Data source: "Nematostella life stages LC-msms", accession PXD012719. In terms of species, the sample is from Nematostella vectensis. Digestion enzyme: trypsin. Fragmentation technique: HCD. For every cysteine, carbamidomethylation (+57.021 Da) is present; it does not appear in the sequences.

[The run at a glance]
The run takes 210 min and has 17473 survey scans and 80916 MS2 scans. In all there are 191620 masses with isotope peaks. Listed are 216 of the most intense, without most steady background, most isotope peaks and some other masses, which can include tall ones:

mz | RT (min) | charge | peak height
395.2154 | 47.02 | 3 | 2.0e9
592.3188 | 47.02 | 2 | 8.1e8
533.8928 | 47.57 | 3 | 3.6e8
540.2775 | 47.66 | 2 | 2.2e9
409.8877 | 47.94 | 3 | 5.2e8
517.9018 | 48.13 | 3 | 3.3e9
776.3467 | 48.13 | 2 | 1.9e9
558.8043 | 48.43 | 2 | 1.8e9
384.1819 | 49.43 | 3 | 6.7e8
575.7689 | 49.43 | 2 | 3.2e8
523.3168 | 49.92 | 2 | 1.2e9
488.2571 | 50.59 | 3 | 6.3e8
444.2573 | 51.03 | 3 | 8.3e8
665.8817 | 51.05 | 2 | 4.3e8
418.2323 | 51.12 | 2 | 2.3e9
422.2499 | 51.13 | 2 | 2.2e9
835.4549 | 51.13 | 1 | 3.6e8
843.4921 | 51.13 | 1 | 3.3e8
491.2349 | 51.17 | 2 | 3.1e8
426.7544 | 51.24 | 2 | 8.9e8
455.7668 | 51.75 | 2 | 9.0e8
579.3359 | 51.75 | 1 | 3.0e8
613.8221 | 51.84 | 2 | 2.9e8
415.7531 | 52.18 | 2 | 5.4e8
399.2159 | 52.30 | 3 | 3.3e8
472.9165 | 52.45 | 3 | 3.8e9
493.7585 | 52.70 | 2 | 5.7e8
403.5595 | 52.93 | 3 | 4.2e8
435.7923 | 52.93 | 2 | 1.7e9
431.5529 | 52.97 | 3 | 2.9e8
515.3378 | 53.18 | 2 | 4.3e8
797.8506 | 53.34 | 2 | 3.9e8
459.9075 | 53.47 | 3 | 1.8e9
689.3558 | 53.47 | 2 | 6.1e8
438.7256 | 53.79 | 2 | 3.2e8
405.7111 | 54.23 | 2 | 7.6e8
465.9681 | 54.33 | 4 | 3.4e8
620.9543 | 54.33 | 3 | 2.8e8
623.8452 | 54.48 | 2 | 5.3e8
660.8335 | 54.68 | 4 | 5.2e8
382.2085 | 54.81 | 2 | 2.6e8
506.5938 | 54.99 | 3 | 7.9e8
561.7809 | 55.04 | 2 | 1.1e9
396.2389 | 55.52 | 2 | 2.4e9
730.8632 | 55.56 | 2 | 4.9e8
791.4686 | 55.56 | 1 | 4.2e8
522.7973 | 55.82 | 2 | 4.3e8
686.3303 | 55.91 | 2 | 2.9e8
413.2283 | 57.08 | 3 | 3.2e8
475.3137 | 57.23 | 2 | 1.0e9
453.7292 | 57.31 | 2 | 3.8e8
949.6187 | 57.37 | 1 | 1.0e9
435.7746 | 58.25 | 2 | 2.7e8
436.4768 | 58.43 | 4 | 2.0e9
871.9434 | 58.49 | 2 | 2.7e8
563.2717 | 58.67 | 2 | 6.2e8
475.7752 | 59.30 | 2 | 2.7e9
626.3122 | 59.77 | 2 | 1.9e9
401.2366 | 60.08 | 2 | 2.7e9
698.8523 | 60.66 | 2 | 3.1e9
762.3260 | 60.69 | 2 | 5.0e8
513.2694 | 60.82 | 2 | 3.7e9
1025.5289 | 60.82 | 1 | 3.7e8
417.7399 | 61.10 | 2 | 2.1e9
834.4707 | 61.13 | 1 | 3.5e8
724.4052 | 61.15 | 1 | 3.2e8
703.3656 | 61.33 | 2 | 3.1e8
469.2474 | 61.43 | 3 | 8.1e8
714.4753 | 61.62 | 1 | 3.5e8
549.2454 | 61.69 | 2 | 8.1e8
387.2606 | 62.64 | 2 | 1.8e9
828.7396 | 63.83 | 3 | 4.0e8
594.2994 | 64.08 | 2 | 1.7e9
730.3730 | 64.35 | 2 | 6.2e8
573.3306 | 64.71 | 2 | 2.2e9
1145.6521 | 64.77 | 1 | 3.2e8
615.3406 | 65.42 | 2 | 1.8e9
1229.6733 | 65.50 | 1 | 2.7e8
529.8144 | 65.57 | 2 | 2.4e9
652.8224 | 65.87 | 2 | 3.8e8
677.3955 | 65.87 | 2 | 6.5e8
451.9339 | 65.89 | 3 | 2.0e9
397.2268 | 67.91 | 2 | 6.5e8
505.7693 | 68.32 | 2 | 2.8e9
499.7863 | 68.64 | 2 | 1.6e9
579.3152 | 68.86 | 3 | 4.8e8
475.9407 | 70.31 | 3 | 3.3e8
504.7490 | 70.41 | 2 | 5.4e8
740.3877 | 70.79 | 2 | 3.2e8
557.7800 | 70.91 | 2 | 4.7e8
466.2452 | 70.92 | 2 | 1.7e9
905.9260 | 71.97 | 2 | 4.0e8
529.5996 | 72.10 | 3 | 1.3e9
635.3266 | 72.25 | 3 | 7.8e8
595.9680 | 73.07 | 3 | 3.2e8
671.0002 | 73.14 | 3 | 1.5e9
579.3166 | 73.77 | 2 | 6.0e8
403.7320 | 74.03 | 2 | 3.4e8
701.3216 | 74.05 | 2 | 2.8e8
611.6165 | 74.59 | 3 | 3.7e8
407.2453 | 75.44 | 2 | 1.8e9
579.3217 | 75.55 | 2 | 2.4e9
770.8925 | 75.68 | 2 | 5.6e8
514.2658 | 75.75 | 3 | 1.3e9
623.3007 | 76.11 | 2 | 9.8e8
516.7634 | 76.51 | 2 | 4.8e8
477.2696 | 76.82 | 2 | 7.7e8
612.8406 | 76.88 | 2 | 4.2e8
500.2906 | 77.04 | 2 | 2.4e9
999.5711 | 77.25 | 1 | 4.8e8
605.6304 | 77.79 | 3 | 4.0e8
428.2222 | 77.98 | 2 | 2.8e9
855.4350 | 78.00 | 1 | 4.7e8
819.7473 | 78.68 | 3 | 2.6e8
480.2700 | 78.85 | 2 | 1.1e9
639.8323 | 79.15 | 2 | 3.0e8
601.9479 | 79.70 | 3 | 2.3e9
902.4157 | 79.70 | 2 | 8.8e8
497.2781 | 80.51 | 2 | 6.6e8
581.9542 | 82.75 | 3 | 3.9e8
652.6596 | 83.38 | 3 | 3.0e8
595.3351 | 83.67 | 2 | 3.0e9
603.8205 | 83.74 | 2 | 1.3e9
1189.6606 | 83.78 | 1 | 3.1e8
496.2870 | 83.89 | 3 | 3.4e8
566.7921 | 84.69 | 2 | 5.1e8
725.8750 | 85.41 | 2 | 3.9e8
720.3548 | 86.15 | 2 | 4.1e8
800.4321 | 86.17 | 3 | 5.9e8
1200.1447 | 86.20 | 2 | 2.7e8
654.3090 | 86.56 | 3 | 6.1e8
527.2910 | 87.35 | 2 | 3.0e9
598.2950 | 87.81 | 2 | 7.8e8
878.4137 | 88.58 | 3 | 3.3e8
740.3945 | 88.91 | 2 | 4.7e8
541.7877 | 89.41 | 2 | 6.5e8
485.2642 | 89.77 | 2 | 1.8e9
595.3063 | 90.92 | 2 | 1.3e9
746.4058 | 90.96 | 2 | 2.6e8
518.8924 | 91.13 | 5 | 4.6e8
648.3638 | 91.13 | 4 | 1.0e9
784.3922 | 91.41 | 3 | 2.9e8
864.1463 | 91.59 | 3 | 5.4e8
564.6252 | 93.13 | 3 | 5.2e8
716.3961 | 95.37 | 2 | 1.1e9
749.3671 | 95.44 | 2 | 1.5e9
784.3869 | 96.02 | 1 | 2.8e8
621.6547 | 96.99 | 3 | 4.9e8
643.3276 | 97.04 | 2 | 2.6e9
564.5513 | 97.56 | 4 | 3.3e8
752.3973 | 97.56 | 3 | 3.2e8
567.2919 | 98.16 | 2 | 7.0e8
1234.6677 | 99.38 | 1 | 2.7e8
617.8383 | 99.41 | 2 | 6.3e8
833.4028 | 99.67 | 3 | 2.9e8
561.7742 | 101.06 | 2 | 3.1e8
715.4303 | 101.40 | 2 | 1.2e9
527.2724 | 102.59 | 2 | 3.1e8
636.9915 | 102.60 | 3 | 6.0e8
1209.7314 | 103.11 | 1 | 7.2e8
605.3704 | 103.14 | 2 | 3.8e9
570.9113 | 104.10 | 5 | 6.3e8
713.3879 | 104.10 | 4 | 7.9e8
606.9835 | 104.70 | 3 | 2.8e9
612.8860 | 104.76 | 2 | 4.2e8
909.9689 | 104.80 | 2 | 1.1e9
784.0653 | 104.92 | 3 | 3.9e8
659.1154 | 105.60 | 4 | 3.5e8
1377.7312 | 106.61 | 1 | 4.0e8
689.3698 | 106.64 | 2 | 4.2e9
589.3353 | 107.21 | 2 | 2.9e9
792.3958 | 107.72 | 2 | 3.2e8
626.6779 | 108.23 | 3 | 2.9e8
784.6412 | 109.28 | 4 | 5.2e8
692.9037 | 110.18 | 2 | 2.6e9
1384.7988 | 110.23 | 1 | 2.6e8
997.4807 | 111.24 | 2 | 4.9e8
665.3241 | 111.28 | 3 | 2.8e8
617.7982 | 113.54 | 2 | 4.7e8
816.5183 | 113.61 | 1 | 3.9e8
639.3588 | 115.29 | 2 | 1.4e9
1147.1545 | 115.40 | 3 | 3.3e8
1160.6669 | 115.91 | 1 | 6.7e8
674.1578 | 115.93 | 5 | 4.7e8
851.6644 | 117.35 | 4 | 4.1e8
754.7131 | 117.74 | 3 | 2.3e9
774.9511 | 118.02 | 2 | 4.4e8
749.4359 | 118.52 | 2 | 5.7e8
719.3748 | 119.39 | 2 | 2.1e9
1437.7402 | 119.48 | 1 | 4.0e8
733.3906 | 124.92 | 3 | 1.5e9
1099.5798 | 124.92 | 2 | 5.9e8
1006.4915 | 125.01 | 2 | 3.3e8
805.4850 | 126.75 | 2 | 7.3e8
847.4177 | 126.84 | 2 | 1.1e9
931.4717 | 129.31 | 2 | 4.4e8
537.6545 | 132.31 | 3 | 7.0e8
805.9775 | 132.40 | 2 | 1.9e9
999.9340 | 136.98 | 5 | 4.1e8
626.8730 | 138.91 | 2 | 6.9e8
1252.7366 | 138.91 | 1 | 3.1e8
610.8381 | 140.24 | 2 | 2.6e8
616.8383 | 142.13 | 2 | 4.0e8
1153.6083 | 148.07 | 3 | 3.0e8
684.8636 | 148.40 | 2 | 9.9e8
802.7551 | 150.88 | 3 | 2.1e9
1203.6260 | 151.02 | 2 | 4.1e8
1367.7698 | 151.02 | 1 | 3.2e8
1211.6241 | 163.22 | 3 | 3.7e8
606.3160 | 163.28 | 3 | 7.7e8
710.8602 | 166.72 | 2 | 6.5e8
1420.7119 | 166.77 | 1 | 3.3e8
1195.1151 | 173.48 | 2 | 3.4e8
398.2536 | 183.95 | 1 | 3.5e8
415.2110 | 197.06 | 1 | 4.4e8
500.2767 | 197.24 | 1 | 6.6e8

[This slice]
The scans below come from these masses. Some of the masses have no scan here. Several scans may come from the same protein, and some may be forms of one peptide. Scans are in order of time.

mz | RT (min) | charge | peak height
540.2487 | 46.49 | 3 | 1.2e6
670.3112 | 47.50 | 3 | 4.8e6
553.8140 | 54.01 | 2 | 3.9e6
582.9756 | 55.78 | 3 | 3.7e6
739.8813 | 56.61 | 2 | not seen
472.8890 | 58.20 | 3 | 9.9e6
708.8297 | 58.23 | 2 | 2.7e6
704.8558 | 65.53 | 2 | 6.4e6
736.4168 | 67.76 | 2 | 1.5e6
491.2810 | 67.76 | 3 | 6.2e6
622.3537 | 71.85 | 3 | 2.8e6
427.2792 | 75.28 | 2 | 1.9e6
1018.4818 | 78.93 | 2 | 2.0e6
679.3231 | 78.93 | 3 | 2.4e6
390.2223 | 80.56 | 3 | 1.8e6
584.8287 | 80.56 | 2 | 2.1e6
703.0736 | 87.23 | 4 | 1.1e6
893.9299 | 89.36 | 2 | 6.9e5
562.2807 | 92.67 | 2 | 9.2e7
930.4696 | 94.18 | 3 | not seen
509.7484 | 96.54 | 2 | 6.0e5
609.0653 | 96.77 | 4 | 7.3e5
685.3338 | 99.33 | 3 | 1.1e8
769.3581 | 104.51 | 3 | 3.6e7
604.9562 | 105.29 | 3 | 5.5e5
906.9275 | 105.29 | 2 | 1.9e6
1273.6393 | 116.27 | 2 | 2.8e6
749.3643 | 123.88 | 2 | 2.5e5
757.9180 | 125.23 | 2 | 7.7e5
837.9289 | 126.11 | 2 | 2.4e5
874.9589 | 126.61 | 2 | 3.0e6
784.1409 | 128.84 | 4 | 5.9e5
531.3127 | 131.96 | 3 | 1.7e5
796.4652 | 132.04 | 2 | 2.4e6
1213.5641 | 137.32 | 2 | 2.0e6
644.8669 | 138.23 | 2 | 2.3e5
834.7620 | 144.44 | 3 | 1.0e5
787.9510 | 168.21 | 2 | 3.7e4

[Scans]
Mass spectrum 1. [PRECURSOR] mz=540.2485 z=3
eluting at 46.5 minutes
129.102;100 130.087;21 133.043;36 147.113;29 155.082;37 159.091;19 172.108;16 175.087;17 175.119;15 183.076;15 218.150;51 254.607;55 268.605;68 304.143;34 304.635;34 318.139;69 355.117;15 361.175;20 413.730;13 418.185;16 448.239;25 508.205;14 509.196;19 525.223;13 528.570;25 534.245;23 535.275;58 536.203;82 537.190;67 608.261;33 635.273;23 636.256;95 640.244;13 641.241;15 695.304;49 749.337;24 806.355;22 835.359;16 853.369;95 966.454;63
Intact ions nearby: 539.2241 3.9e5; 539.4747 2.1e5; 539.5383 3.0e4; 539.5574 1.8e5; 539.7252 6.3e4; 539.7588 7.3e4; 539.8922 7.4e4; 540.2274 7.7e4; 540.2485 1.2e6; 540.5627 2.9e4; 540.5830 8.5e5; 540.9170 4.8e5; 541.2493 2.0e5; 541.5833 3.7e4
Sequence: QAGCHVIGTCSTEAK, probability 99%
Protein: 15-oxoprostaglandin 13-reductase (NEMVEDRAFT_v1g82630, A7RIK0)
Explained peaks: {"y1-H2O": 129.102, "y1-NH3": 130.087, "imm C(cam)": 133.043, "y1": 147.113, "a2": 172.108, "b2-NH3": 183.076, "y2": 218.150, "b5-H2O++": 268.605, "b6-H2O++": 318.139, "internal GCH": 355.117, "y8-H2O++": 418.185, "y4": 448.239, "precursor-H2O+++": 534.245, "y5": 535.275, "b5-H2O": 536.203, "b5-NH3": 537.190, "b6-H2O": 635.273, "b6-NH3": 636.256, "y6": 695.304, "b7-NH3": 749.337, "b8-NH3": 806.355, "y8-H2O": 835.359, "y8": 853.369, "y9": 966.454}

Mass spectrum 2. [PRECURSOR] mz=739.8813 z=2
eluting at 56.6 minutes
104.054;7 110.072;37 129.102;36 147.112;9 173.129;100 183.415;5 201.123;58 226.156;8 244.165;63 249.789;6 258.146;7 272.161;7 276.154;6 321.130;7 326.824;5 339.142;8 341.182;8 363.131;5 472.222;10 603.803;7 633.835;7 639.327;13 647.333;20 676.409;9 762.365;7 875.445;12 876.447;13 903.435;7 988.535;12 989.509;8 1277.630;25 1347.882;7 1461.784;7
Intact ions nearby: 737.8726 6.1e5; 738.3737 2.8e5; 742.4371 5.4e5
Sequence: TVASMIIDKNEEK isolated at M+1, probability 99%
Protein: SRP54-type proteins GTP-binding domain-containing protein (NEMVEDRAFT_v1g90575, A7RR36)
Explained peaks: {"imm M": 104.054, "y1-H2O": 129.102, "y1": 147.112, "a2": 173.129, "b2": 201.123, "a3": 244.165, "y2-H2O": 258.146, "b3": 272.161, "y2": 276.154, "b4-H2O": 341.182, "b5-H2O": 472.222, "y10++": 603.803, "y11++": 639.327, "y5": 647.333, "y6": 762.365, "y7": 875.445, "y7 13C": 876.447, "y8": 988.535, "y11": 1277.630}

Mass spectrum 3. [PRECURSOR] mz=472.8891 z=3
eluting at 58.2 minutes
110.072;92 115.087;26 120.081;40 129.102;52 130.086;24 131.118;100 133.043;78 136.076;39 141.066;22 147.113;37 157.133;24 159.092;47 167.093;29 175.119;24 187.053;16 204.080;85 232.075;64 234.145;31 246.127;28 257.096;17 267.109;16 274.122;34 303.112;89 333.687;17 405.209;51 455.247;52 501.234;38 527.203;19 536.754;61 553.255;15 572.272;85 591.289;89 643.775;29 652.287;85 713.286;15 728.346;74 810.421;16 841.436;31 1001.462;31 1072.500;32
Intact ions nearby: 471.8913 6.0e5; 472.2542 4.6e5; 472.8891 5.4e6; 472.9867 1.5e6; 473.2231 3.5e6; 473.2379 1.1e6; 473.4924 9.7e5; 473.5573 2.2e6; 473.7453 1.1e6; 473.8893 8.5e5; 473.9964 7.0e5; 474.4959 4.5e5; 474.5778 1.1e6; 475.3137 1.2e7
Sequence: ICAACLHWGNSK, probability 99%
Protein: Uncharacterized protein (NEMVEDRAFT_v1g93924, A7RUG0)
Explained peaks: {"imm H": 110.072, "y1-H2O": 129.102, "y1-NH3": 130.086, "imm C(cam)": 133.043, "y1": 147.113, "imm W": 159.092, "internal CA-CO": 204.080, "internal CA": 232.075, "y2": 234.145, "a2": 246.127, "b2": 274.122, "internal CAA": 303.112, "y4": 405.209, "y8++": 501.234, "y9++": 536.754, "y10++": 572.272, "y5": 591.289, "y11-NH3++": 643.775, "y11++": 652.287, "y6": 728.346, "y7": 841.436, "y8": 1001.462, "y9": 1072.500}

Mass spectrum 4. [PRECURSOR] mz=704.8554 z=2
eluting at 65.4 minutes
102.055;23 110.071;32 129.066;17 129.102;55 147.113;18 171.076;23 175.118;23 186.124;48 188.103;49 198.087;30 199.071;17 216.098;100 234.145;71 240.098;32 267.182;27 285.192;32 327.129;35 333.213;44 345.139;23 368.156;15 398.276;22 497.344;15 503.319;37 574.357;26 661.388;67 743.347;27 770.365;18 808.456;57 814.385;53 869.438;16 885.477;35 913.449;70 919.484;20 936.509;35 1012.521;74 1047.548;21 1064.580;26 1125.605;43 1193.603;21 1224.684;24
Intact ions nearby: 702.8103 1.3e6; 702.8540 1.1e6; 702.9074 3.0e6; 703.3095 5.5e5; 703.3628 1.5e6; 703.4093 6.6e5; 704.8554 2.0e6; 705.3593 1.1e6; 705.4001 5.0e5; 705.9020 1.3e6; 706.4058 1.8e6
Sequence: NTEQQFSAGLVSK, probability 99%
Protein: Translocon-associated protein subunit alpha (NEMVEDRAFT_v1g90748, A7RRI8)
Explained peaks: {"imm E": 102.055, "internal AG": 129.066, "y1-H2O": 129.102, "y1": 147.113, "a2": 188.103, "b2-H2O": 198.087, "b2-NH3": 199.071, "b2": 216.098, "y2": 234.145, "b3-H2O": 327.129, "y3": 333.213, "b3": 345.139, "y5": 503.319, "y6": 574.357, "y7": 661.388, "y8": 808.456, "y9-NH3": 919.484, "y9": 936.509, "y10-NH3": 1047.548, "y10": 1064.580}
Apparently also in the isolation window: GKVIVVAYANYGR/2 at m/z 705.40, with y1 175.118, b2 186.124, b3 285.192, b4 398.276, b5 497.344, y6 743.347, y7 814.385, y8 913.449, y9 1012.521, y10 1125.605

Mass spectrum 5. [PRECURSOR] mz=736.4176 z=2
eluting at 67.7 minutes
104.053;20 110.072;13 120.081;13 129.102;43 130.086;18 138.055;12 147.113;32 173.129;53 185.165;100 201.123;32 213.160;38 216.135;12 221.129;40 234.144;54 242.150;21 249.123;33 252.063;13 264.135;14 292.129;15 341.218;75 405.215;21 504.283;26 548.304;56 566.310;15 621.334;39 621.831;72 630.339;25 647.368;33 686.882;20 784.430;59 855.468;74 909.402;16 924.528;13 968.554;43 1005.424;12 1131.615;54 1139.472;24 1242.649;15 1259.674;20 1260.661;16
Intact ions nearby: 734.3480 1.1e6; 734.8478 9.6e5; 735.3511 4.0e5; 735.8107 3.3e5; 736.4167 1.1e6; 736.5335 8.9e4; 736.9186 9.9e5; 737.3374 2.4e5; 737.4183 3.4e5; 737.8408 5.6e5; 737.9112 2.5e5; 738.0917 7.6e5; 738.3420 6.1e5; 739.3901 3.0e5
Sequence: VIQYLAHVSGGISK, probability 99%
Protein: Uncharacterized protein (NEMVEDRAFT_v1g93924, A7RUG0)
Explained peaks: {"imm H": 110.072, "y1-H2O": 129.102, "y1-NH3": 130.086, "y1": 147.113, "internal IS-CO": 173.129, "a2": 185.165, "internal IS": 201.123, "b2": 213.160, "y2-H2O": 216.135, "y2": 234.144, "internal IQ": 242.150, "internal QY-CO": 264.135, "internal QY": 292.129, "b3": 341.218, "internal IQY": 405.215, "b4": 504.283, "y6": 548.304, "y11++": 566.310, "y12-H2O++": 621.334, "y12-NH3++": 621.831, "y12++": 630.339, "y7": 647.368, "y13++": 686.882, "y8": 784.430, "y9": 855.468, "b8": 924.528, "y10": 968.554, "y11": 1131.615, "y12-NH3": 1242.649, "y12": 1259.674}

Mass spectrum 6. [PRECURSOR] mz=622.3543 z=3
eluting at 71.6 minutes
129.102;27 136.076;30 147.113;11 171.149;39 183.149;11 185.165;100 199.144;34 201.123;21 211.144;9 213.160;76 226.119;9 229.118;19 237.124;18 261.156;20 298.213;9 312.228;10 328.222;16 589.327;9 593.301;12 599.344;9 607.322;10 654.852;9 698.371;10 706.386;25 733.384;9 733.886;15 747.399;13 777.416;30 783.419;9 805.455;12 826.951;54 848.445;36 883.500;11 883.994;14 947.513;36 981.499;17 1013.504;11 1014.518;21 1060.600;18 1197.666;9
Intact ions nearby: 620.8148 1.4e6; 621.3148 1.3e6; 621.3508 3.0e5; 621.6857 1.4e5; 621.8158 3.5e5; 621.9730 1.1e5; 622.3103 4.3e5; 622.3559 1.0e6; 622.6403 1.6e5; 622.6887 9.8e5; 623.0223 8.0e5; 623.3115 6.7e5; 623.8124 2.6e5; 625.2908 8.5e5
Sequence: VLVVEQHLVTGTNTLNK, probability 75%
Explained peaks: {"y1-H2O": 129.102, "y1": 147.113, "internal VV-CO": 171.149, "a2": 185.165, "internal VV": 199.144, "internal VT": 201.123, "b2": 213.160, "internal VE": 229.118, "y2": 261.156, "b3": 312.228, "y5": 589.327, "y12-NH3++": 654.852, "y7": 747.399, "y14++": 777.416, "b7": 805.455, "y15++": 826.951, "y8": 848.445, "y16++": 883.500, "y9": 947.513, "y10": 1060.600, "y11": 1197.666}

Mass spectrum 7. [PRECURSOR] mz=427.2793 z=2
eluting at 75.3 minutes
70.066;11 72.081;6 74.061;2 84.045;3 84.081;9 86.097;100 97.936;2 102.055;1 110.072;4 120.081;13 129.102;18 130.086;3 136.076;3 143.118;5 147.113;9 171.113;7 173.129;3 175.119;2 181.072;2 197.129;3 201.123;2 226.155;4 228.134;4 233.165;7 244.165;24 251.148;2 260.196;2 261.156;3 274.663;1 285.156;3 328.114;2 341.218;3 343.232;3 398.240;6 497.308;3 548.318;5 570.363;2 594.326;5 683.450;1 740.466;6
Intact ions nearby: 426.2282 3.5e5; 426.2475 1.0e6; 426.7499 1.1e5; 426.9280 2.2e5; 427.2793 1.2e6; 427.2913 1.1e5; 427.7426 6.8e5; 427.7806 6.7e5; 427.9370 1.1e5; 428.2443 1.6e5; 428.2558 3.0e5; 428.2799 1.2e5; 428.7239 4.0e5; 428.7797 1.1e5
Sequence: LGLNIVPK, probability 99%
Protein: Phosphatidylinositol 4-kinase type 2 (NEMVEDRAFT_v1g123184, A7SM03)
Explained peaks: {"imm P": 70.066, "imm V": 72.081, "imm K-NH3": 84.081, "imm L/I": 86.097, "y1-H2O": 129.102, "y1-NH3": 130.086, "a2": 143.118, "y1": 147.113, "b2": 171.113, "internal VP": 197.129, "y2-H2O": 226.155, "internal LN": 228.134, "y2": 244.165, "internal GLN": 285.156, "internal LNI": 341.218, "y3": 343.232, "b4": 398.240, "y5": 570.363, "y6": 683.450, "y7": 740.466}

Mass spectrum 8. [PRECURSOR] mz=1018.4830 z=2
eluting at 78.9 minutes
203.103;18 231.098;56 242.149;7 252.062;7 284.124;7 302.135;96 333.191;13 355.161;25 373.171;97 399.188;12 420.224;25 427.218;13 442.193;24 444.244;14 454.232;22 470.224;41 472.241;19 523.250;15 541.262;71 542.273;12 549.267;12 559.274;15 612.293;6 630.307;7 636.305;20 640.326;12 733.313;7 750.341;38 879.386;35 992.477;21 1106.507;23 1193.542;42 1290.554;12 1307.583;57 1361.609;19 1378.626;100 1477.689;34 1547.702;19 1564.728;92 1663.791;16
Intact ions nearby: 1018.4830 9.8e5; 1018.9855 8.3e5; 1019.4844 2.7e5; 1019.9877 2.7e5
Sequence: TEAAVSVANSNLENSESWK, probability 99%
Protein: RNA helicase (NEMVEDRAFT_v1g167719, A7S8H2)
Explained peaks: {"a2": 203.103, "b2": 231.098, "internal AAV": 242.149, "b3-H2O": 284.124, "b3": 302.135, "y2": 333.191, "b4-H2O": 355.161, "b4": 373.171, "y3": 420.224, "a5": 444.244, "b5-H2O": 454.232, "b5": 472.241, "b6-H2O": 541.262, "y4": 549.267, "b6": 559.274, "y5": 636.305, "b7-H2O": 640.326, "y6-NH3": 733.313, "y6": 750.341, "y7": 879.386, "y8": 992.477, "y9": 1106.507, "y10": 1193.542, "y11-NH3": 1290.554, "y11": 1307.583, "y12-NH3": 1361.609, "y12": 1378.626, "y13": 1477.689, "y14-NH3": 1547.702, "y14": 1564.728, "y15": 1663.791}

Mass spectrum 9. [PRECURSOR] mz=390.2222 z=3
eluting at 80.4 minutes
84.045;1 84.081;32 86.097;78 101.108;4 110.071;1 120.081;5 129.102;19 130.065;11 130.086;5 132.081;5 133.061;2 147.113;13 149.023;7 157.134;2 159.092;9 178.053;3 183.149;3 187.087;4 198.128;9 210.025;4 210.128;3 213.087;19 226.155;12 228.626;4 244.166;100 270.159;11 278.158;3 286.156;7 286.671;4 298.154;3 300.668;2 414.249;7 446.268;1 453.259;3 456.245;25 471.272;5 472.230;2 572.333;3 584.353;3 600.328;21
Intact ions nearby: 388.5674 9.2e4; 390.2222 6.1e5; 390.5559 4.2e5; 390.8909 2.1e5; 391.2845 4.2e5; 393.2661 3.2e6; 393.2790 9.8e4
Sequence: KWVWIPDPK, probability 99%
Protein: Uncharacterized protein (NEMVEDRAFT_v1g93924, A7RUG0)
Explained peaks: {"imm K-NH3": 84.081, "imm L/I": 86.097, "a1": 101.108, "y1-H2O": 129.102, "y1-NH3": 130.086, "y1": 147.113, "imm W": 159.092, "internal PD": 213.087, "y2-H2O": 226.155, "y4++": 228.626, "y2": 244.166, "internal WV": 286.156, "b2-NH3": 298.154, "b4++": 300.668, "b3": 414.249, "y4": 456.245, "internal WVW": 472.230, "a4": 572.333, "b4": 600.328}

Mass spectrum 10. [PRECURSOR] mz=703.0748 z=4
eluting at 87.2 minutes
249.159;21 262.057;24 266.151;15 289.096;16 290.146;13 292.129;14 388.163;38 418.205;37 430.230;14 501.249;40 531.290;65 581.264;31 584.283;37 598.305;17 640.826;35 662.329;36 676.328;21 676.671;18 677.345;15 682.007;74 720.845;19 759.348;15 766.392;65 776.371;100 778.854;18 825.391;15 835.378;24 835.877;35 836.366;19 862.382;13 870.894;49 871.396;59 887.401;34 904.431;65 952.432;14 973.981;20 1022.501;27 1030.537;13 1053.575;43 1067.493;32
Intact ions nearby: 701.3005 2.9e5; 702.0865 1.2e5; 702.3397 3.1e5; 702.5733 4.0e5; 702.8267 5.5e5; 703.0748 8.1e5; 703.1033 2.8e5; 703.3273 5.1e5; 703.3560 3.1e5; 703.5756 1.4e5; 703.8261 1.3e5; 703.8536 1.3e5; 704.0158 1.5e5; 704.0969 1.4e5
Sequence: KTEAPPHVFCICDNAYQNMLQDR isolated at M+2, probability 99%
Protein: Uncharacterized protein (NEMVEDRAFT_v1g93924, A7RUG0)
Explained peaks: {"y4++": 266.151, "y2": 290.146, "internal YQ": 292.129, "y3": 418.205, "b4": 430.230, "y4": 531.290, "b10++": 584.283, "b11++": 640.826, "y5": 662.329, "b12++": 720.845, "y6-NH3": 759.348, "y6": 776.371, "b14++": 835.378, "b14++ 13C": 835.877, "b15-NH3++": 862.382, "b15++": 870.894, "b15++ 13C": 871.396, "y7-NH3": 887.401, "y7": 904.431, "b16++": 952.432, "y8": 1067.493}

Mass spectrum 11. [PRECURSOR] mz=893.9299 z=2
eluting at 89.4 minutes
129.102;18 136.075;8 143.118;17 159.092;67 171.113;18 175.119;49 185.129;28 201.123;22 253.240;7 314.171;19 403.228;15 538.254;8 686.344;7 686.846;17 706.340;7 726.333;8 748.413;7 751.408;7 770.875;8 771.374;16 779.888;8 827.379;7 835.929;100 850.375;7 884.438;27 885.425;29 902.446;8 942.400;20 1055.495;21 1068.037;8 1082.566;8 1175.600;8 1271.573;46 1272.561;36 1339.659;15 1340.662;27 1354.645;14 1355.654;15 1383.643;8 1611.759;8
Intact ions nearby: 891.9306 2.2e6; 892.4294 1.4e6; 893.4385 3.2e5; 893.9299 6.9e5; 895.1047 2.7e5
Sequence: GLGSTVSEIDTSTFEDK isolated at M+1, probability 90%
Protein: Isochorismatase-like domain-containing protein (NEMVEDRAFT_v1g165649, A7S2I8)
Explained peaks: {"y1-H2O": 129.102, "a2": 143.118, "b2": 171.113, "y4": 538.254, "y6": 726.333, "y7": 827.379, "y8": 942.400, "y9": 1055.495, "y11": 1271.573}

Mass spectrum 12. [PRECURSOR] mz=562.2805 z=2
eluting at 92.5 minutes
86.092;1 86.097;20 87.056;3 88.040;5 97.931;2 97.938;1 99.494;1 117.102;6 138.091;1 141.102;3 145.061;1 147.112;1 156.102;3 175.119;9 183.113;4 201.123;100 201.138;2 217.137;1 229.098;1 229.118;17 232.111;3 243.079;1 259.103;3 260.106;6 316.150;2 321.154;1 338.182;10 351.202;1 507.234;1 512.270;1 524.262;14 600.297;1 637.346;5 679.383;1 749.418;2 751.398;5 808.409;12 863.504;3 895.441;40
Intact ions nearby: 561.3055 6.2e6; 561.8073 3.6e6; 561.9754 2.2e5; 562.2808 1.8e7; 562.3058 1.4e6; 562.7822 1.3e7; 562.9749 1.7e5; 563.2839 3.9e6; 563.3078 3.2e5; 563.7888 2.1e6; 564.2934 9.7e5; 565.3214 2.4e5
Sequence: DLSGNLWYR, probability 75%
Explained peaks: {"imm L/I": 86.097, "imm N": 87.056, "a1": 88.040, "internal SG": 145.061, "y1": 175.119, "a2": 201.123, "b2": 229.118, "internal SGN": 259.103, "b3": 316.150, "y2-NH3": 321.154, "y2": 338.182, "y3-NH3": 507.234, "y3": 524.262, "b6": 600.297, "y4": 637.346, "y6": 808.409, "y7": 895.441}

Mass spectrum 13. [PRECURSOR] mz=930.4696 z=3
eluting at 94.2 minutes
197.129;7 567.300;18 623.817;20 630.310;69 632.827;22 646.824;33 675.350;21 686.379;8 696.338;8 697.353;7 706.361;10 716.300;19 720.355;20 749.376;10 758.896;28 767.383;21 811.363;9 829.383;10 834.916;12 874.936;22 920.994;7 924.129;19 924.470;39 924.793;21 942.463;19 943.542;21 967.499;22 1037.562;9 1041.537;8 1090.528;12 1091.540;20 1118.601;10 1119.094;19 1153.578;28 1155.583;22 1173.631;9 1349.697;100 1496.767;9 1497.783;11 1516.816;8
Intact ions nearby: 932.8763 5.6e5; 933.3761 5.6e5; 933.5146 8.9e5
Sequence: ESQAHYLLVGGHFPVWSIAEHGPTR isolated at M+1, probability 99%
Protein: Tartrate-resistant acid phosphatase type 5 (NEMVEDRAFT_v1g235218, A7SBE6)
Explained peaks: {"internal PV": 197.129, "y5": 567.300, "b12++": 646.824, "y12++": 675.350, "y6": 696.338, "b6": 716.300, "b13++": 720.355, "y7-H2O": 749.376, "y7": 767.383, "b7-H2O": 811.363, "b7": 829.383, "precursor-H2O+++": 924.129, "precursor-NH3+++": 924.470, "b8": 942.463, "y9": 967.499, "b9": 1041.537, "y20++": 1118.601, "y20++ 13C": 1119.094, "y10": 1153.578, "b11": 1155.583, "y12": 1349.697, "y13": 1496.767, "y13 13C": 1497.783}

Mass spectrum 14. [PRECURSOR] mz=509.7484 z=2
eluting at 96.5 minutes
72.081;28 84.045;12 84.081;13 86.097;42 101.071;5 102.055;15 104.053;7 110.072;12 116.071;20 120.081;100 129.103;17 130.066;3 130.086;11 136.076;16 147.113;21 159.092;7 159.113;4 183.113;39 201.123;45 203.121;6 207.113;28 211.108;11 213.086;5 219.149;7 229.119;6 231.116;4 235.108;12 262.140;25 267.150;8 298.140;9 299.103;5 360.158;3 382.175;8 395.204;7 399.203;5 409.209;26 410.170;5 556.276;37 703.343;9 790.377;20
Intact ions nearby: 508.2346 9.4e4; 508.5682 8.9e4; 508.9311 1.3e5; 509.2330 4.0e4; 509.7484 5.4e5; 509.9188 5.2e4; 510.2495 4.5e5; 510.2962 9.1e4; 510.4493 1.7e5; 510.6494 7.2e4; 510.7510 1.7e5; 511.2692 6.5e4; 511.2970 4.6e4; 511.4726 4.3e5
Sequence: EVSFFFDK, probability 99%
Protein: DM10 domain-containing protein (NEMVEDRAFT_v1g125694, A7SP47)
Explained peaks: {"imm V": 72.081, "imm E-H2O": 84.045, "imm K-NH3": 84.081, "a1": 102.055, "imm F": 120.081, "y1-H2O": 129.103, "y1-NH3": 130.086, "y1": 147.113, "a2": 201.123, "internal SF-CO": 207.113, "b2-H2O": 211.108, "b2": 229.119, "internal SF": 235.108, "y2": 262.140, "b3-H2O": 298.140, "internal SFF": 382.175, "y3": 409.209, "internal FFD": 410.170, "y4": 556.276, "y5": 703.343, "y6": 790.377}

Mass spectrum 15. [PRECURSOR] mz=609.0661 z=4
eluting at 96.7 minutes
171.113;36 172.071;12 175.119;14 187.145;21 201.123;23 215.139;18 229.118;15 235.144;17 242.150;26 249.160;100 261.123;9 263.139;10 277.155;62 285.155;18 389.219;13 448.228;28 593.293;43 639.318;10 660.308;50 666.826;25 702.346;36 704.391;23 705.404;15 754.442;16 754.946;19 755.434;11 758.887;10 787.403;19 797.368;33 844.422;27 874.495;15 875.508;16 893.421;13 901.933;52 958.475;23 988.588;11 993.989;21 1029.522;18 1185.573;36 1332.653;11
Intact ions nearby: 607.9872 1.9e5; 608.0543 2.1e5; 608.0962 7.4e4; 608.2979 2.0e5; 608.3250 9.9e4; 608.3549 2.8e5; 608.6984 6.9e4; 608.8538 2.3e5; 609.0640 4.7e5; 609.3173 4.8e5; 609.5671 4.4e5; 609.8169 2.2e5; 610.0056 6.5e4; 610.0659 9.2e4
Sequence: IYVAAIDNGLAFPYKHPDSWR, probability 99%
Protein: Phosphatidylinositol 4-kinase type 2 (NEMVEDRAFT_v1g123184, A7SM03)
Explained peaks: {"internal VA": 171.113, "internal NG": 172.071, "y1": 175.119, "internal ID-CO": 201.123, "internal ID": 229.118, "internal YV-CO": 235.144, "internal VAA": 242.150, "a2": 249.160, "internal PY": 261.123, "internal YV": 263.139, "b2": 277.155, "internal NGL": 285.155, "internal PYK": 389.219, "y3": 448.228, "y9++": 593.293, "y16+++": 639.318, "y5": 660.308, "y10++": 666.826, "y11++": 702.346, "y12++": 758.887, "y13++": 787.403, "y6": 797.368, "y14++": 844.422, "y15-NH3++": 893.421, "y15++": 901.933, "y16++": 958.475, "y17++": 993.989, "y18++": 1029.522, "y9": 1185.573, "y10": 1332.653}

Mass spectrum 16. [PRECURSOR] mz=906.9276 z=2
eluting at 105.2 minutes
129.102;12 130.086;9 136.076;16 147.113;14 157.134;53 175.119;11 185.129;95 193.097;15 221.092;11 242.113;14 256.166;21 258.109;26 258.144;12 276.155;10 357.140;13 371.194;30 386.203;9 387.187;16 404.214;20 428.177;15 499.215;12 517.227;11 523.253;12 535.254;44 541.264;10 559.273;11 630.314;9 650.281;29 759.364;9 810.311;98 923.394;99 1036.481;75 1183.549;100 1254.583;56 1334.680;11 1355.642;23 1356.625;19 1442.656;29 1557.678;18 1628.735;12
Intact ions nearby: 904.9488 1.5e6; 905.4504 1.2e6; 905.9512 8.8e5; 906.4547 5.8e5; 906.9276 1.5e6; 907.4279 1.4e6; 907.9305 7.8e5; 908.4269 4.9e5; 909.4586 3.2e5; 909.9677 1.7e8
Sequence: LAADSTAFLLCDMQEK, probability 99%
Protein: Isochorismatase-like domain-containing protein (NEMVEDRAFT_v1g165649, A7S2I8)
Explained peaks: {"y1-H2O": 129.102, "y1-NH3": 130.086, "y1": 147.113, "a2": 157.134, "b2": 185.129, "b3": 256.166, "internal QE": 258.109, "y2-H2O": 258.144, "y2": 276.155, "b4": 371.194, "y3-H2O": 386.203, "y3-NH3": 387.187, "y3": 404.214, "y4": 535.254, "b6-H2O": 541.264, "b6": 559.273, "b7": 630.314, "y5": 650.281, "b8-H2O": 759.364, "y6": 810.311, "y7": 923.394, "y8": 1036.481, "y9": 1183.549, "y10": 1254.583, "y11": 1355.642, "y12": 1442.656, "y13": 1557.678, "y14": 1628.735}

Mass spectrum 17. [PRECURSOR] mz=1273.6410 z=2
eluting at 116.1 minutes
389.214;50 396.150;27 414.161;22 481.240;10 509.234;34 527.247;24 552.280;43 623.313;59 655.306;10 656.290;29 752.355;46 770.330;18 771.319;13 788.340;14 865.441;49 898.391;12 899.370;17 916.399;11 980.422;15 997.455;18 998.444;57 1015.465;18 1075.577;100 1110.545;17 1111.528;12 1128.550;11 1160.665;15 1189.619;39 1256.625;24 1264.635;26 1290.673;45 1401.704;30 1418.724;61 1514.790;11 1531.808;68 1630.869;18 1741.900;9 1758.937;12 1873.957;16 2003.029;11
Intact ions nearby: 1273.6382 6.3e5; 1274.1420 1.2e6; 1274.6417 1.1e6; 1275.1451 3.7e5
Sequence: QTGGSLEDQVIQTNPILEAYGNAK, probability 99%
Protein: Uncharacterized protein (NEMVEDRAFT_v1g93924, A7RUG0)
Explained peaks: {"y4": 389.214, "b5-NH3": 414.161, "b6-NH3": 527.247, "y5": 552.280, "y6": 623.313, "b7-H2O": 655.306, "b7-NH3": 656.290, "y7": 752.355, "b8-H2O": 770.330, "b8-NH3": 771.319, "b8": 788.340, "y8": 865.441, "b9-H2O": 898.391, "b9-NH3": 899.370, "b9": 916.399, "b10-H2O": 997.455, "b10-NH3": 998.444, "b10": 1015.465, "y10": 1075.577, "b11-H2O": 1110.545, "b11-NH3": 1111.528, "b11": 1128.550, "y11": 1189.619, "precursor-H2O++": 1264.635, "y12": 1290.673, "y13-NH3": 1401.704, "y13": 1418.724, "y14-NH3": 1514.790, "y14": 1531.808, "y15": 1630.869, "y16-NH3": 1741.900, "y16": 1758.937, "y17": 1873.957}

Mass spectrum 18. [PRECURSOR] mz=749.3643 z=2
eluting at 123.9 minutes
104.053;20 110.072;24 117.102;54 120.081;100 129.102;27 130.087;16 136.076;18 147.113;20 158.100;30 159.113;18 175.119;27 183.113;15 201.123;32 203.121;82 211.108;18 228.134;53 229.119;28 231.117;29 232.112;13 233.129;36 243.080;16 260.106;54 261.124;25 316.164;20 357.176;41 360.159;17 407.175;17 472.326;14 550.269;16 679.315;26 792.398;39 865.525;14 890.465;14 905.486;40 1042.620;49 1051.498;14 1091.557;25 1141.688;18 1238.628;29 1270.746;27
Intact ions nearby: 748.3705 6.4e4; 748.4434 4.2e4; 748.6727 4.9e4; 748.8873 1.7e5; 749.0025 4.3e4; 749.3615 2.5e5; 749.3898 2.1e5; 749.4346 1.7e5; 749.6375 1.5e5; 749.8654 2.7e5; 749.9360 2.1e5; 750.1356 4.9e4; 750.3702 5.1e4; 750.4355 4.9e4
Sequence: VCFWLLENNFR, probability 90%
Protein: SRP54-type proteins GTP-binding domain-containing protein (NEMVEDRAFT_v1g90575, A7RR36)
Explained peaks: {"imm F": 120.081, "y1": 175.119, "a2": 232.112, "b2": 260.106, "internal LEN": 357.176, "b3": 407.175, "y4": 550.269, "y5": 679.315, "y6": 792.398, "y7": 905.486, "y8": 1091.557, "y9": 1238.628}

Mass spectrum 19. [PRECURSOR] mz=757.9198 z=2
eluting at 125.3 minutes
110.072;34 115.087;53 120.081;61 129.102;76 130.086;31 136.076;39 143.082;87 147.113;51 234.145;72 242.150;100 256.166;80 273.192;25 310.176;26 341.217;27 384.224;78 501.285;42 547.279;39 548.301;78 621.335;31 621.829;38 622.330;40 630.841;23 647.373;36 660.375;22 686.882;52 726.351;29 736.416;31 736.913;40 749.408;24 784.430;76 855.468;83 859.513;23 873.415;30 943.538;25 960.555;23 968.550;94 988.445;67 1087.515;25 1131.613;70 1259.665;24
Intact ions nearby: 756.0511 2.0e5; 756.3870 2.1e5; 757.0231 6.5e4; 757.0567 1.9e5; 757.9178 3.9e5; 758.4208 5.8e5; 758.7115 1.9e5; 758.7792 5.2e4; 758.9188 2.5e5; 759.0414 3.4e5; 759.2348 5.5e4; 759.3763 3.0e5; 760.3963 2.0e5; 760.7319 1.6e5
Relative to scan 5, this peptide measures about 43.00 Da heavier. Shared peaks include scan 5's y6, y7, y8, y9, y10, y11, y12 and y13++. Shifted by that mass: that scan's b2 to 256.166, b3 to 384.224.
Sequence: [Carbamyl]-VIQYLAHVSGGISK, probability 90%
Protein: Uncharacterized protein (NEMVEDRAFT_v1g93924, A7RUG0)
Explained peaks: {"imm H": 110.072, "a1": 115.087, "y1-H2O": 129.102, "y1-NH3": 130.086, "imm Y": 136.076, "b1": 143.082, "y1": 147.113, "y2": 234.145, "internal IQ": 242.150, "b2": 256.166, "b3": 384.224, "y6": 548.301, "y12-H2O++": 621.335, "y12-NH3++": 621.829, "y12-NH3++ 13C": 622.330, "y7": 647.373, "b5": 660.375, "y13++": 686.882, "precursor-NH3++": 749.408, "y8": 784.430, "y9": 855.468, "y10": 968.550, "y11": 1131.613, "y12": 1259.665}

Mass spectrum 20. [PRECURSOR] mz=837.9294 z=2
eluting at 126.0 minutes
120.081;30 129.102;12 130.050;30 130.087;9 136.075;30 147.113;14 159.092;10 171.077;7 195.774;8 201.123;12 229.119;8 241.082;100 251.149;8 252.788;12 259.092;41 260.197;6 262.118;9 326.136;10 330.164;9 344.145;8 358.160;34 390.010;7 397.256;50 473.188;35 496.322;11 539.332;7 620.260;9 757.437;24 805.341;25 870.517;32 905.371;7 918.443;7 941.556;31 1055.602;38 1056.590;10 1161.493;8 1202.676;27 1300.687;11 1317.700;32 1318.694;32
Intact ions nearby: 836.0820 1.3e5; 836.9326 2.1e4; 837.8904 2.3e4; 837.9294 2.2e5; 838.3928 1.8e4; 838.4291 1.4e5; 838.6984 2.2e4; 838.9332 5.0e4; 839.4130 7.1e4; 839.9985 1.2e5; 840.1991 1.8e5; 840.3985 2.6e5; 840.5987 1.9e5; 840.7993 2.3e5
Sequence: [Acetyl]-SEVDFNALNFVHLK, probability 99%
Protein: Uncharacterized protein (NEMVEDRAFT_v1g177334, A7RFX6)
Explained peaks: {"imm F": 120.081, "y1-H2O": 129.102, "b1": 130.050, "y1-NH3": 130.087, "y1": 147.113, "internal EV-CO": 201.123, "internal EV": 229.119, "b2-H2O": 241.082, "internal HL": 251.149, "b2": 259.092, "y2": 260.197, "internal FN": 262.118, "internal EVD-H2O": 326.136, "a3": 330.164, "internal EVD": 344.145, "b3": 358.160, "y3": 397.256, "b4": 473.188, "y4": 496.322, "b5": 620.260, "y6": 757.437, "b7": 805.341, "y7": 870.517, "y8": 941.556, "y9": 1055.602, "y10": 1202.676, "y11-NH3": 1300.687, "y11": 1317.700, "y11 13C": 1318.694}

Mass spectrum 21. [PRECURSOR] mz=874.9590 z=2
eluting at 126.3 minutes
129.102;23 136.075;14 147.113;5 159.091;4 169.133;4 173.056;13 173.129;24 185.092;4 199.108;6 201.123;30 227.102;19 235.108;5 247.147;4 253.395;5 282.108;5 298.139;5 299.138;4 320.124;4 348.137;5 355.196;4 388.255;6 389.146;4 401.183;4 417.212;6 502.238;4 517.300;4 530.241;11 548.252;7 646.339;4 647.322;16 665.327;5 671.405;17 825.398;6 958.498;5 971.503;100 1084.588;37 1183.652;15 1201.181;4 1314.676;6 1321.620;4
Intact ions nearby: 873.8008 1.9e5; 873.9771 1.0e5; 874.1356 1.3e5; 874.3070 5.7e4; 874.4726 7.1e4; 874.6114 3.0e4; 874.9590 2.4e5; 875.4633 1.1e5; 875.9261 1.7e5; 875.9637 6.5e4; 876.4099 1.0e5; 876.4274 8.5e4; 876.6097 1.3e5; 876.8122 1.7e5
Sequence: TVFSMVIPEVEEQLK, probability 99%
Protein: Isochorismatase-like domain-containing protein (NEMVEDRAFT_v1g165649, A7S2I8)
Explained peaks: {"y1-H2O": 129.102, "y1": 147.113, "a2": 173.129, "internal PE-CO": 199.108, "b2": 201.123, "internal PE": 227.102, "internal FS": 235.108, "y3": 388.255, "b4-H2O": 417.212, "y4": 517.300, "b5-H2O": 548.252, "y5": 646.339, "b6-H2O": 647.322, "b6": 665.327, "y8": 971.503, "y9": 1084.588, "y10": 1183.652}

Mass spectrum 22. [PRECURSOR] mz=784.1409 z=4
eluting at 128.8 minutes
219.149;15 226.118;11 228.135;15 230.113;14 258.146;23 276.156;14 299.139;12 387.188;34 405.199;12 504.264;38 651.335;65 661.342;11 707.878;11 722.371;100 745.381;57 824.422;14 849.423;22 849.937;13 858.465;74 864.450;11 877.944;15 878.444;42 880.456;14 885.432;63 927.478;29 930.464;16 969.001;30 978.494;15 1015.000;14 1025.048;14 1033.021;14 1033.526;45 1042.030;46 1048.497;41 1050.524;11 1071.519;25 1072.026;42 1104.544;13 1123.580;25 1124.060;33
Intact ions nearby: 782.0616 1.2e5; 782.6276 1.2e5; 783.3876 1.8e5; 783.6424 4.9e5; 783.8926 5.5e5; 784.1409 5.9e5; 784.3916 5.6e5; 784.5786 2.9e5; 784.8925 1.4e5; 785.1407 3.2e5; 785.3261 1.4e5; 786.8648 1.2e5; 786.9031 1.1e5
Sequence: KPYEINLMDELTLHGVTQYYAFVEEK isolated at M+3, probability 98%
Protein: RNA helicase (NEMVEDRAFT_v1g167719, A7S8H2)
Explained peaks: {"internal IN": 228.135, "internal TQ": 230.113, "y2-H2O": 258.146, "y2": 276.156, "y3-H2O": 387.188, "y3": 405.199, "y4": 504.264, "y5": 651.335, "y6": 722.371, "b6": 745.381, "b14++": 849.423, "b7": 858.465, "b15++": 877.944, "b15++ 13C": 878.444, "y7": 885.432, "b16++": 927.478, "b17-H2O++": 969.001, "b18-H2O++": 1033.021, "b18-NH3++": 1033.526, "b18++": 1042.030, "y8": 1048.497, "y18++": 1071.519, "y18++ 13C": 1072.026, "b9": 1104.544, "b19++": 1123.580}

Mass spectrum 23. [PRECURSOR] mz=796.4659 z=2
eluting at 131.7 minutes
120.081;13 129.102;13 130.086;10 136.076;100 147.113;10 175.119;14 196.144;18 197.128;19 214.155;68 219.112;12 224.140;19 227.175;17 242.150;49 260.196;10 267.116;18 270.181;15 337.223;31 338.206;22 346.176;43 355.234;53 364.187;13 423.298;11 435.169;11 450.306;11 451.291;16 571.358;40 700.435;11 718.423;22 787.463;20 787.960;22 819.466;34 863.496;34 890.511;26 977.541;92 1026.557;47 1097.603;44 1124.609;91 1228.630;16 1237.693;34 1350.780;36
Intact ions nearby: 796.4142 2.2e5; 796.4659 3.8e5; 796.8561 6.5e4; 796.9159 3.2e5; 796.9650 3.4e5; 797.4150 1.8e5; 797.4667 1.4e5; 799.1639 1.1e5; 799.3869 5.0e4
Sequence: QILLFSATFPISVR, probability 99%
Protein: RNA helicase (NEMVEDRAFT_v1g167719, A7S8H2)
Explained peaks: {"imm F": 120.081, "y1": 175.119, "a2": 214.155, "b2-H2O": 224.140, "internal IL": 227.175, "b2": 242.150, "b3-H2O": 337.223, "b3-NH3": 338.206, "internal TFP": 346.176, "b3": 355.234, "b4-H2O": 450.306, "b4-NH3": 451.291, "y5": 571.358, "y6": 718.423, "precursor-H2O++": 787.463, "precursor-H2O++ 13C": 787.960, "y7": 819.466, "y8": 890.511, "y9": 977.541, "y10": 1124.609, "y11": 1237.693, "y12": 1350.780}

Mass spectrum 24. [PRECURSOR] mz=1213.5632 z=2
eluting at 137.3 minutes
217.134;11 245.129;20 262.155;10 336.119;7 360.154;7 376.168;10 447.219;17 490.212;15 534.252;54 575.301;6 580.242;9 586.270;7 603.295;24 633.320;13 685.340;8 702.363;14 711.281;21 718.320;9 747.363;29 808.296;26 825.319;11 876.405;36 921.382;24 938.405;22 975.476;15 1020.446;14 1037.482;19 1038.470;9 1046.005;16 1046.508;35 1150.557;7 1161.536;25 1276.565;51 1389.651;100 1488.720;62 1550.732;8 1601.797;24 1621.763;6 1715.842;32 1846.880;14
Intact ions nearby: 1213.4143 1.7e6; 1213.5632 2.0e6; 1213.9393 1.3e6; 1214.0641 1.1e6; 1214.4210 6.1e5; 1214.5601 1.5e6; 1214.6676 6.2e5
Sequence: GYDPFMNLVLDDAVENVSGNEK, probability 99%
Protein: Small nuclear ribonucleoprotein G (NEMVEDRAFT_v1g238540, A7RII4)
Explained peaks: {"internal PF-CO": 217.134, "internal PF": 245.129, "b3": 336.119, "internal DPF": 360.154, "internal PFM": 376.168, "y4": 447.219, "internal PFMN": 490.212, "y5": 534.252, "b5": 580.242, "internal PFMNL": 603.295, "y6": 633.320, "internal PFMNLV": 702.363, "b6": 711.281, "y7": 747.363, "b7-NH3": 808.296, "b7": 825.319, "y8": 876.405, "b8-NH3": 921.382, "b8": 938.405, "y9": 975.476, "b9-NH3": 1020.446, "b9": 1037.482, "y19++": 1046.005, "y10": 1046.508, "b10": 1150.557, "y11": 1161.536, "y12": 1276.565, "y13": 1389.651, "y14": 1488.720, "b14": 1550.732, "y15": 1601.797, "y16": 1715.842, "y17": 1846.880}

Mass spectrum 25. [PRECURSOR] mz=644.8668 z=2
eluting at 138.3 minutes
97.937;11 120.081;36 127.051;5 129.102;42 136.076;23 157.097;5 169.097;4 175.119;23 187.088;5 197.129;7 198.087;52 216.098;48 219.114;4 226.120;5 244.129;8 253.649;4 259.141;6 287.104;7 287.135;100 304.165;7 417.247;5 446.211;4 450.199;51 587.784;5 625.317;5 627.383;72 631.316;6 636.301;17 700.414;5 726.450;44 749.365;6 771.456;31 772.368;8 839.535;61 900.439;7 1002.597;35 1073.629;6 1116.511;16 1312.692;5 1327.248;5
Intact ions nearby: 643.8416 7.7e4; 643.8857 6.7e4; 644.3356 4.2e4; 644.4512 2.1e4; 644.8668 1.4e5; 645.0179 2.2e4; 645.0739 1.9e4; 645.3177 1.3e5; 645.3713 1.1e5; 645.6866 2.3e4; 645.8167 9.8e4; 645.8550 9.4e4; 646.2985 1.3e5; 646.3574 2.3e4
Sequence: [Carbamyl]-TAAYLVPLLER, probability 90%
Protein: RNA helicase (NEMVEDRAFT_v1g167719, A7S8H2)
Explained peaks: {"imm Y": 136.076, "y1": 175.119, "internal VP": 197.129, "b2-H2O": 198.087, "b2": 216.098, "a3": 259.141, "b3": 287.135, "y2": 304.165, "y3": 417.247, "b4": 450.199, "y5": 627.383, "y6": 726.450, "y7": 839.535, "y8": 1002.597, "y9": 1073.629}

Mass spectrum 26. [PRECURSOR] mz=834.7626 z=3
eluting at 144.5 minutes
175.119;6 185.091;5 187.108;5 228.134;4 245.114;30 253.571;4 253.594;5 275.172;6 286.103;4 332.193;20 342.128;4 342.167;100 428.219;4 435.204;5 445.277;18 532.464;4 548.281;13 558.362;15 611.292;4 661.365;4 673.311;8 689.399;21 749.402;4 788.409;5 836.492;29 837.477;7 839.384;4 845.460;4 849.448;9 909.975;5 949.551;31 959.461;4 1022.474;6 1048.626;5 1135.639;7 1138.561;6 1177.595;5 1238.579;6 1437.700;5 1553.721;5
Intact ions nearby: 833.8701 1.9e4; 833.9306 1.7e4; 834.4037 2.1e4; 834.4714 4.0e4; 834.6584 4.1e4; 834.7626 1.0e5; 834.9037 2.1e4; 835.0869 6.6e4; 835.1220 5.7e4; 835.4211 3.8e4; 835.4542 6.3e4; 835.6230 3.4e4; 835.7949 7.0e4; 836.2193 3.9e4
Sequence: LRDCGAYITTSESVLFMLLGGAK, probability 90%
Protein: Isochorismatase-like domain-containing protein (NEMVEDRAFT_v1g165649, A7S2I8)
Explained peaks: {"internal LGG": 228.134, "y3": 275.172, "y4": 332.193, "y5": 445.277, "y6": 558.362, "b11-NH3++": 611.292, "b6": 673.311, "y7": 689.399, "y9": 949.551, "y10": 1048.626, "y11": 1135.639, "b11": 1238.579, "b14": 1553.721}

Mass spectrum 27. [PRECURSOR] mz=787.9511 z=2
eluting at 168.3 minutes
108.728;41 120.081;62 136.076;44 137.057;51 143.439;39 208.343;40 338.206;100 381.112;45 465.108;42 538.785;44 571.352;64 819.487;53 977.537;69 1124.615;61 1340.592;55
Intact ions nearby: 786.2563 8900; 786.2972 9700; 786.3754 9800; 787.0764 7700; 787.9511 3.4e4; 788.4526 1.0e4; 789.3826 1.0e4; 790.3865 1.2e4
Against scan 23, the neutral mass is about 17.03 Da lighter. The peaks in common include scan 23's y5, y9 and y10. Moved by the same mass: that scan's b3 to 338.206.
Sequence: [Gln->pyro-Glu]-QILLFSATFPISVR, probability 90%
Protein: RNA helicase (NEMVEDRAFT_v1g167719, A7S8H2)
Explained peaks: {"imm F": 120.081, "b3": 338.206, "y5": 571.352, "y7": 819.487, "y9": 977.537, "y10": 1124.615}

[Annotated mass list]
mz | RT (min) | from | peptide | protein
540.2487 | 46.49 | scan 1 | QAGCHVIGTCSTEAK | 15-oxoprostaglandin 13-reductase (A7RIK0)
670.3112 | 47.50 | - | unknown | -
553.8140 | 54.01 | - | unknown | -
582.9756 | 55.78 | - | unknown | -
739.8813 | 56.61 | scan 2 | TVASMIIDKNEEK isolated at M+1 | SRP54-type proteins GTP-binding domain-containing protein (A7RR36)
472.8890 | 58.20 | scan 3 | ICAACLHWGNSK | Uncharacterized protein (A7RUG0)
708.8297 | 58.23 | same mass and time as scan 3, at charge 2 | ICAACLHWGNSK | Uncharacterized protein (A7RUG0)
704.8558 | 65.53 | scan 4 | NTEQQFSAGLVSK | Translocon-associated protein subunit alpha (A7RRI8)
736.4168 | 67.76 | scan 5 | VIQYLAHVSGGISK | Uncharacterized protein (A7RUG0)
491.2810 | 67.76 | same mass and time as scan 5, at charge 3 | VIQYLAHVSGGISK | Uncharacterized protein (A7RUG0)
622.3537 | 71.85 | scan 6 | VLVVEQHLVTGTNTLNK (uncertain) | -
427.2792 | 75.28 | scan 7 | LGLNIVPK | Phosphatidylinositol 4-kinase type 2 (A7SM03)
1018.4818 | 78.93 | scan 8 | TEAAVSVANSNLENSESWK | RNA helicase (A7S8H2)
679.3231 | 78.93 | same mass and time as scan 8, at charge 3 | TEAAVSVANSNLENSESWK | RNA helicase (A7S8H2)
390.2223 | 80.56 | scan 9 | KWVWIPDPK | Uncharacterized protein (A7RUG0)
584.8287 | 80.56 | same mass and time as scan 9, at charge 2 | KWVWIPDPK | Uncharacterized protein (A7RUG0)
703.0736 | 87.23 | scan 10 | KTEAPPHVFCICDNAYQNMLQDR isolated at M+2 | Uncharacterized protein (A7RUG0)
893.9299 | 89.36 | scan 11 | GLGSTVSEIDTSTFEDK isolated at M+1 | Isochorismatase-like domain-containing protein (A7S2I8)
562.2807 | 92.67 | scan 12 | DLSGNLWYR (uncertain) | -
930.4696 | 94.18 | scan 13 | ESQAHYLLVGGHFPVWSIAEHGPTR isolated at M+1 | Tartrate-resistant acid phosphatase type 5 (A7SBE6)
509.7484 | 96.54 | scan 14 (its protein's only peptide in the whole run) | EVSFFFDK | DM10 domain-containing protein (A7SP47) (rests on one peptide)
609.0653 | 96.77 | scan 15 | IYVAAIDNGLAFPYKHPDSWR | Phosphatidylinositol 4-kinase type 2 (A7SM03)
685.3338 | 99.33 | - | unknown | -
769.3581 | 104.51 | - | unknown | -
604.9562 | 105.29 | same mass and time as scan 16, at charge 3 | LAADSTAFLLCDMQEK | Isochorismatase-like domain-containing protein (A7S2I8)
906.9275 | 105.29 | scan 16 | LAADSTAFLLCDMQEK | Isochorismatase-like domain-containing protein (A7S2I8)
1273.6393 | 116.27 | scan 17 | QTGGSLEDQVIQTNPILEAYGNAK | Uncharacterized protein (A7RUG0)
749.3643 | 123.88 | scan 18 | VCFWLLENNFR | SRP54-type proteins GTP-binding domain-containing protein (A7RR36)
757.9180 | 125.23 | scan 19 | [Carbamyl]-VIQYLAHVSGGISK | Uncharacterized protein (A7RUG0)
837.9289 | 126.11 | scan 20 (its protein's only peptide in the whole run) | [Acetyl]-SEVDFNALNFVHLK | Uncharacterized protein (A7RFX6) (rests on one peptide)
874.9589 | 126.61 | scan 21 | TVFSMVIPEVEEQLK | Isochorismatase-like domain-containing protein (A7S2I8)
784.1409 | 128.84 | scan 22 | KPYEINLMDELTLHGVTQYYAFVEEK isolated at M+3 | RNA helicase (A7S8H2)
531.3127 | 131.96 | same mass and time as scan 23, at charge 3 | QILLFSATFPISVR | RNA helicase (A7S8H2)
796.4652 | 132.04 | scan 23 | QILLFSATFPISVR | RNA helicase (A7S8H2)
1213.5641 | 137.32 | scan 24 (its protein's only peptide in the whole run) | GYDPFMNLVLDDAVENVSGNEK | Small nuclear ribonucleoprotein G (A7RII4) (rests on one peptide)
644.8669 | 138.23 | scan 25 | [Carbamyl]-TAAYLVPLLER | RNA helicase (A7S8H2)
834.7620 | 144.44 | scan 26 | LRDCGAYITTSESVLFMLLGGAK | Isochorismatase-like domain-containing protein (A7S2I8)
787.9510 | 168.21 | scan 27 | [Gln->pyro-Glu]-QILLFSATFPISVR | RNA helicase (A7S8H2)

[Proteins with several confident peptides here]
- Scans 2 and 18: 2 peptides of SRP54-type proteins GTP-binding domain-containing protein (NEMVEDRAFT_v1g90575, A7RR36). These scans cover residues 145-157 and 425-435 of its 625 residues.
- Scans 3, 5, 9, 10, 17 and 19: 5 peptides of Uncharacterized protein (NEMVEDRAFT_v1g93924, A7RUG0). These scans cover residues 30-38, 142-164, 186-199, 207-230 and 349-360 of its 521 residues.
- Scans 7 and 15: 2 peptides of Phosphatidylinositol 4-kinase type 2 (NEMVEDRAFT_v1g123184, A7SM03). These scans cover residues 112-119 and 255-275 of its 398 residues.
- Scans 8, 22, 23, 25 and 27: 4 peptides of RNA helicase (NEMVEDRAFT_v1g167719, A7S8H2). These scans cover residues 6-24, 98-108, 222-235 and 244-269 of its 432 residues.
- Scans 11, 16, 21 and 26: 4 peptides of Isochorismatase-like domain-containing protein (NEMVEDRAFT_v1g165649, A7S2I8). These scans cover residues 9-24, 62-78, 83-97 and 152-174 of its 198 residues.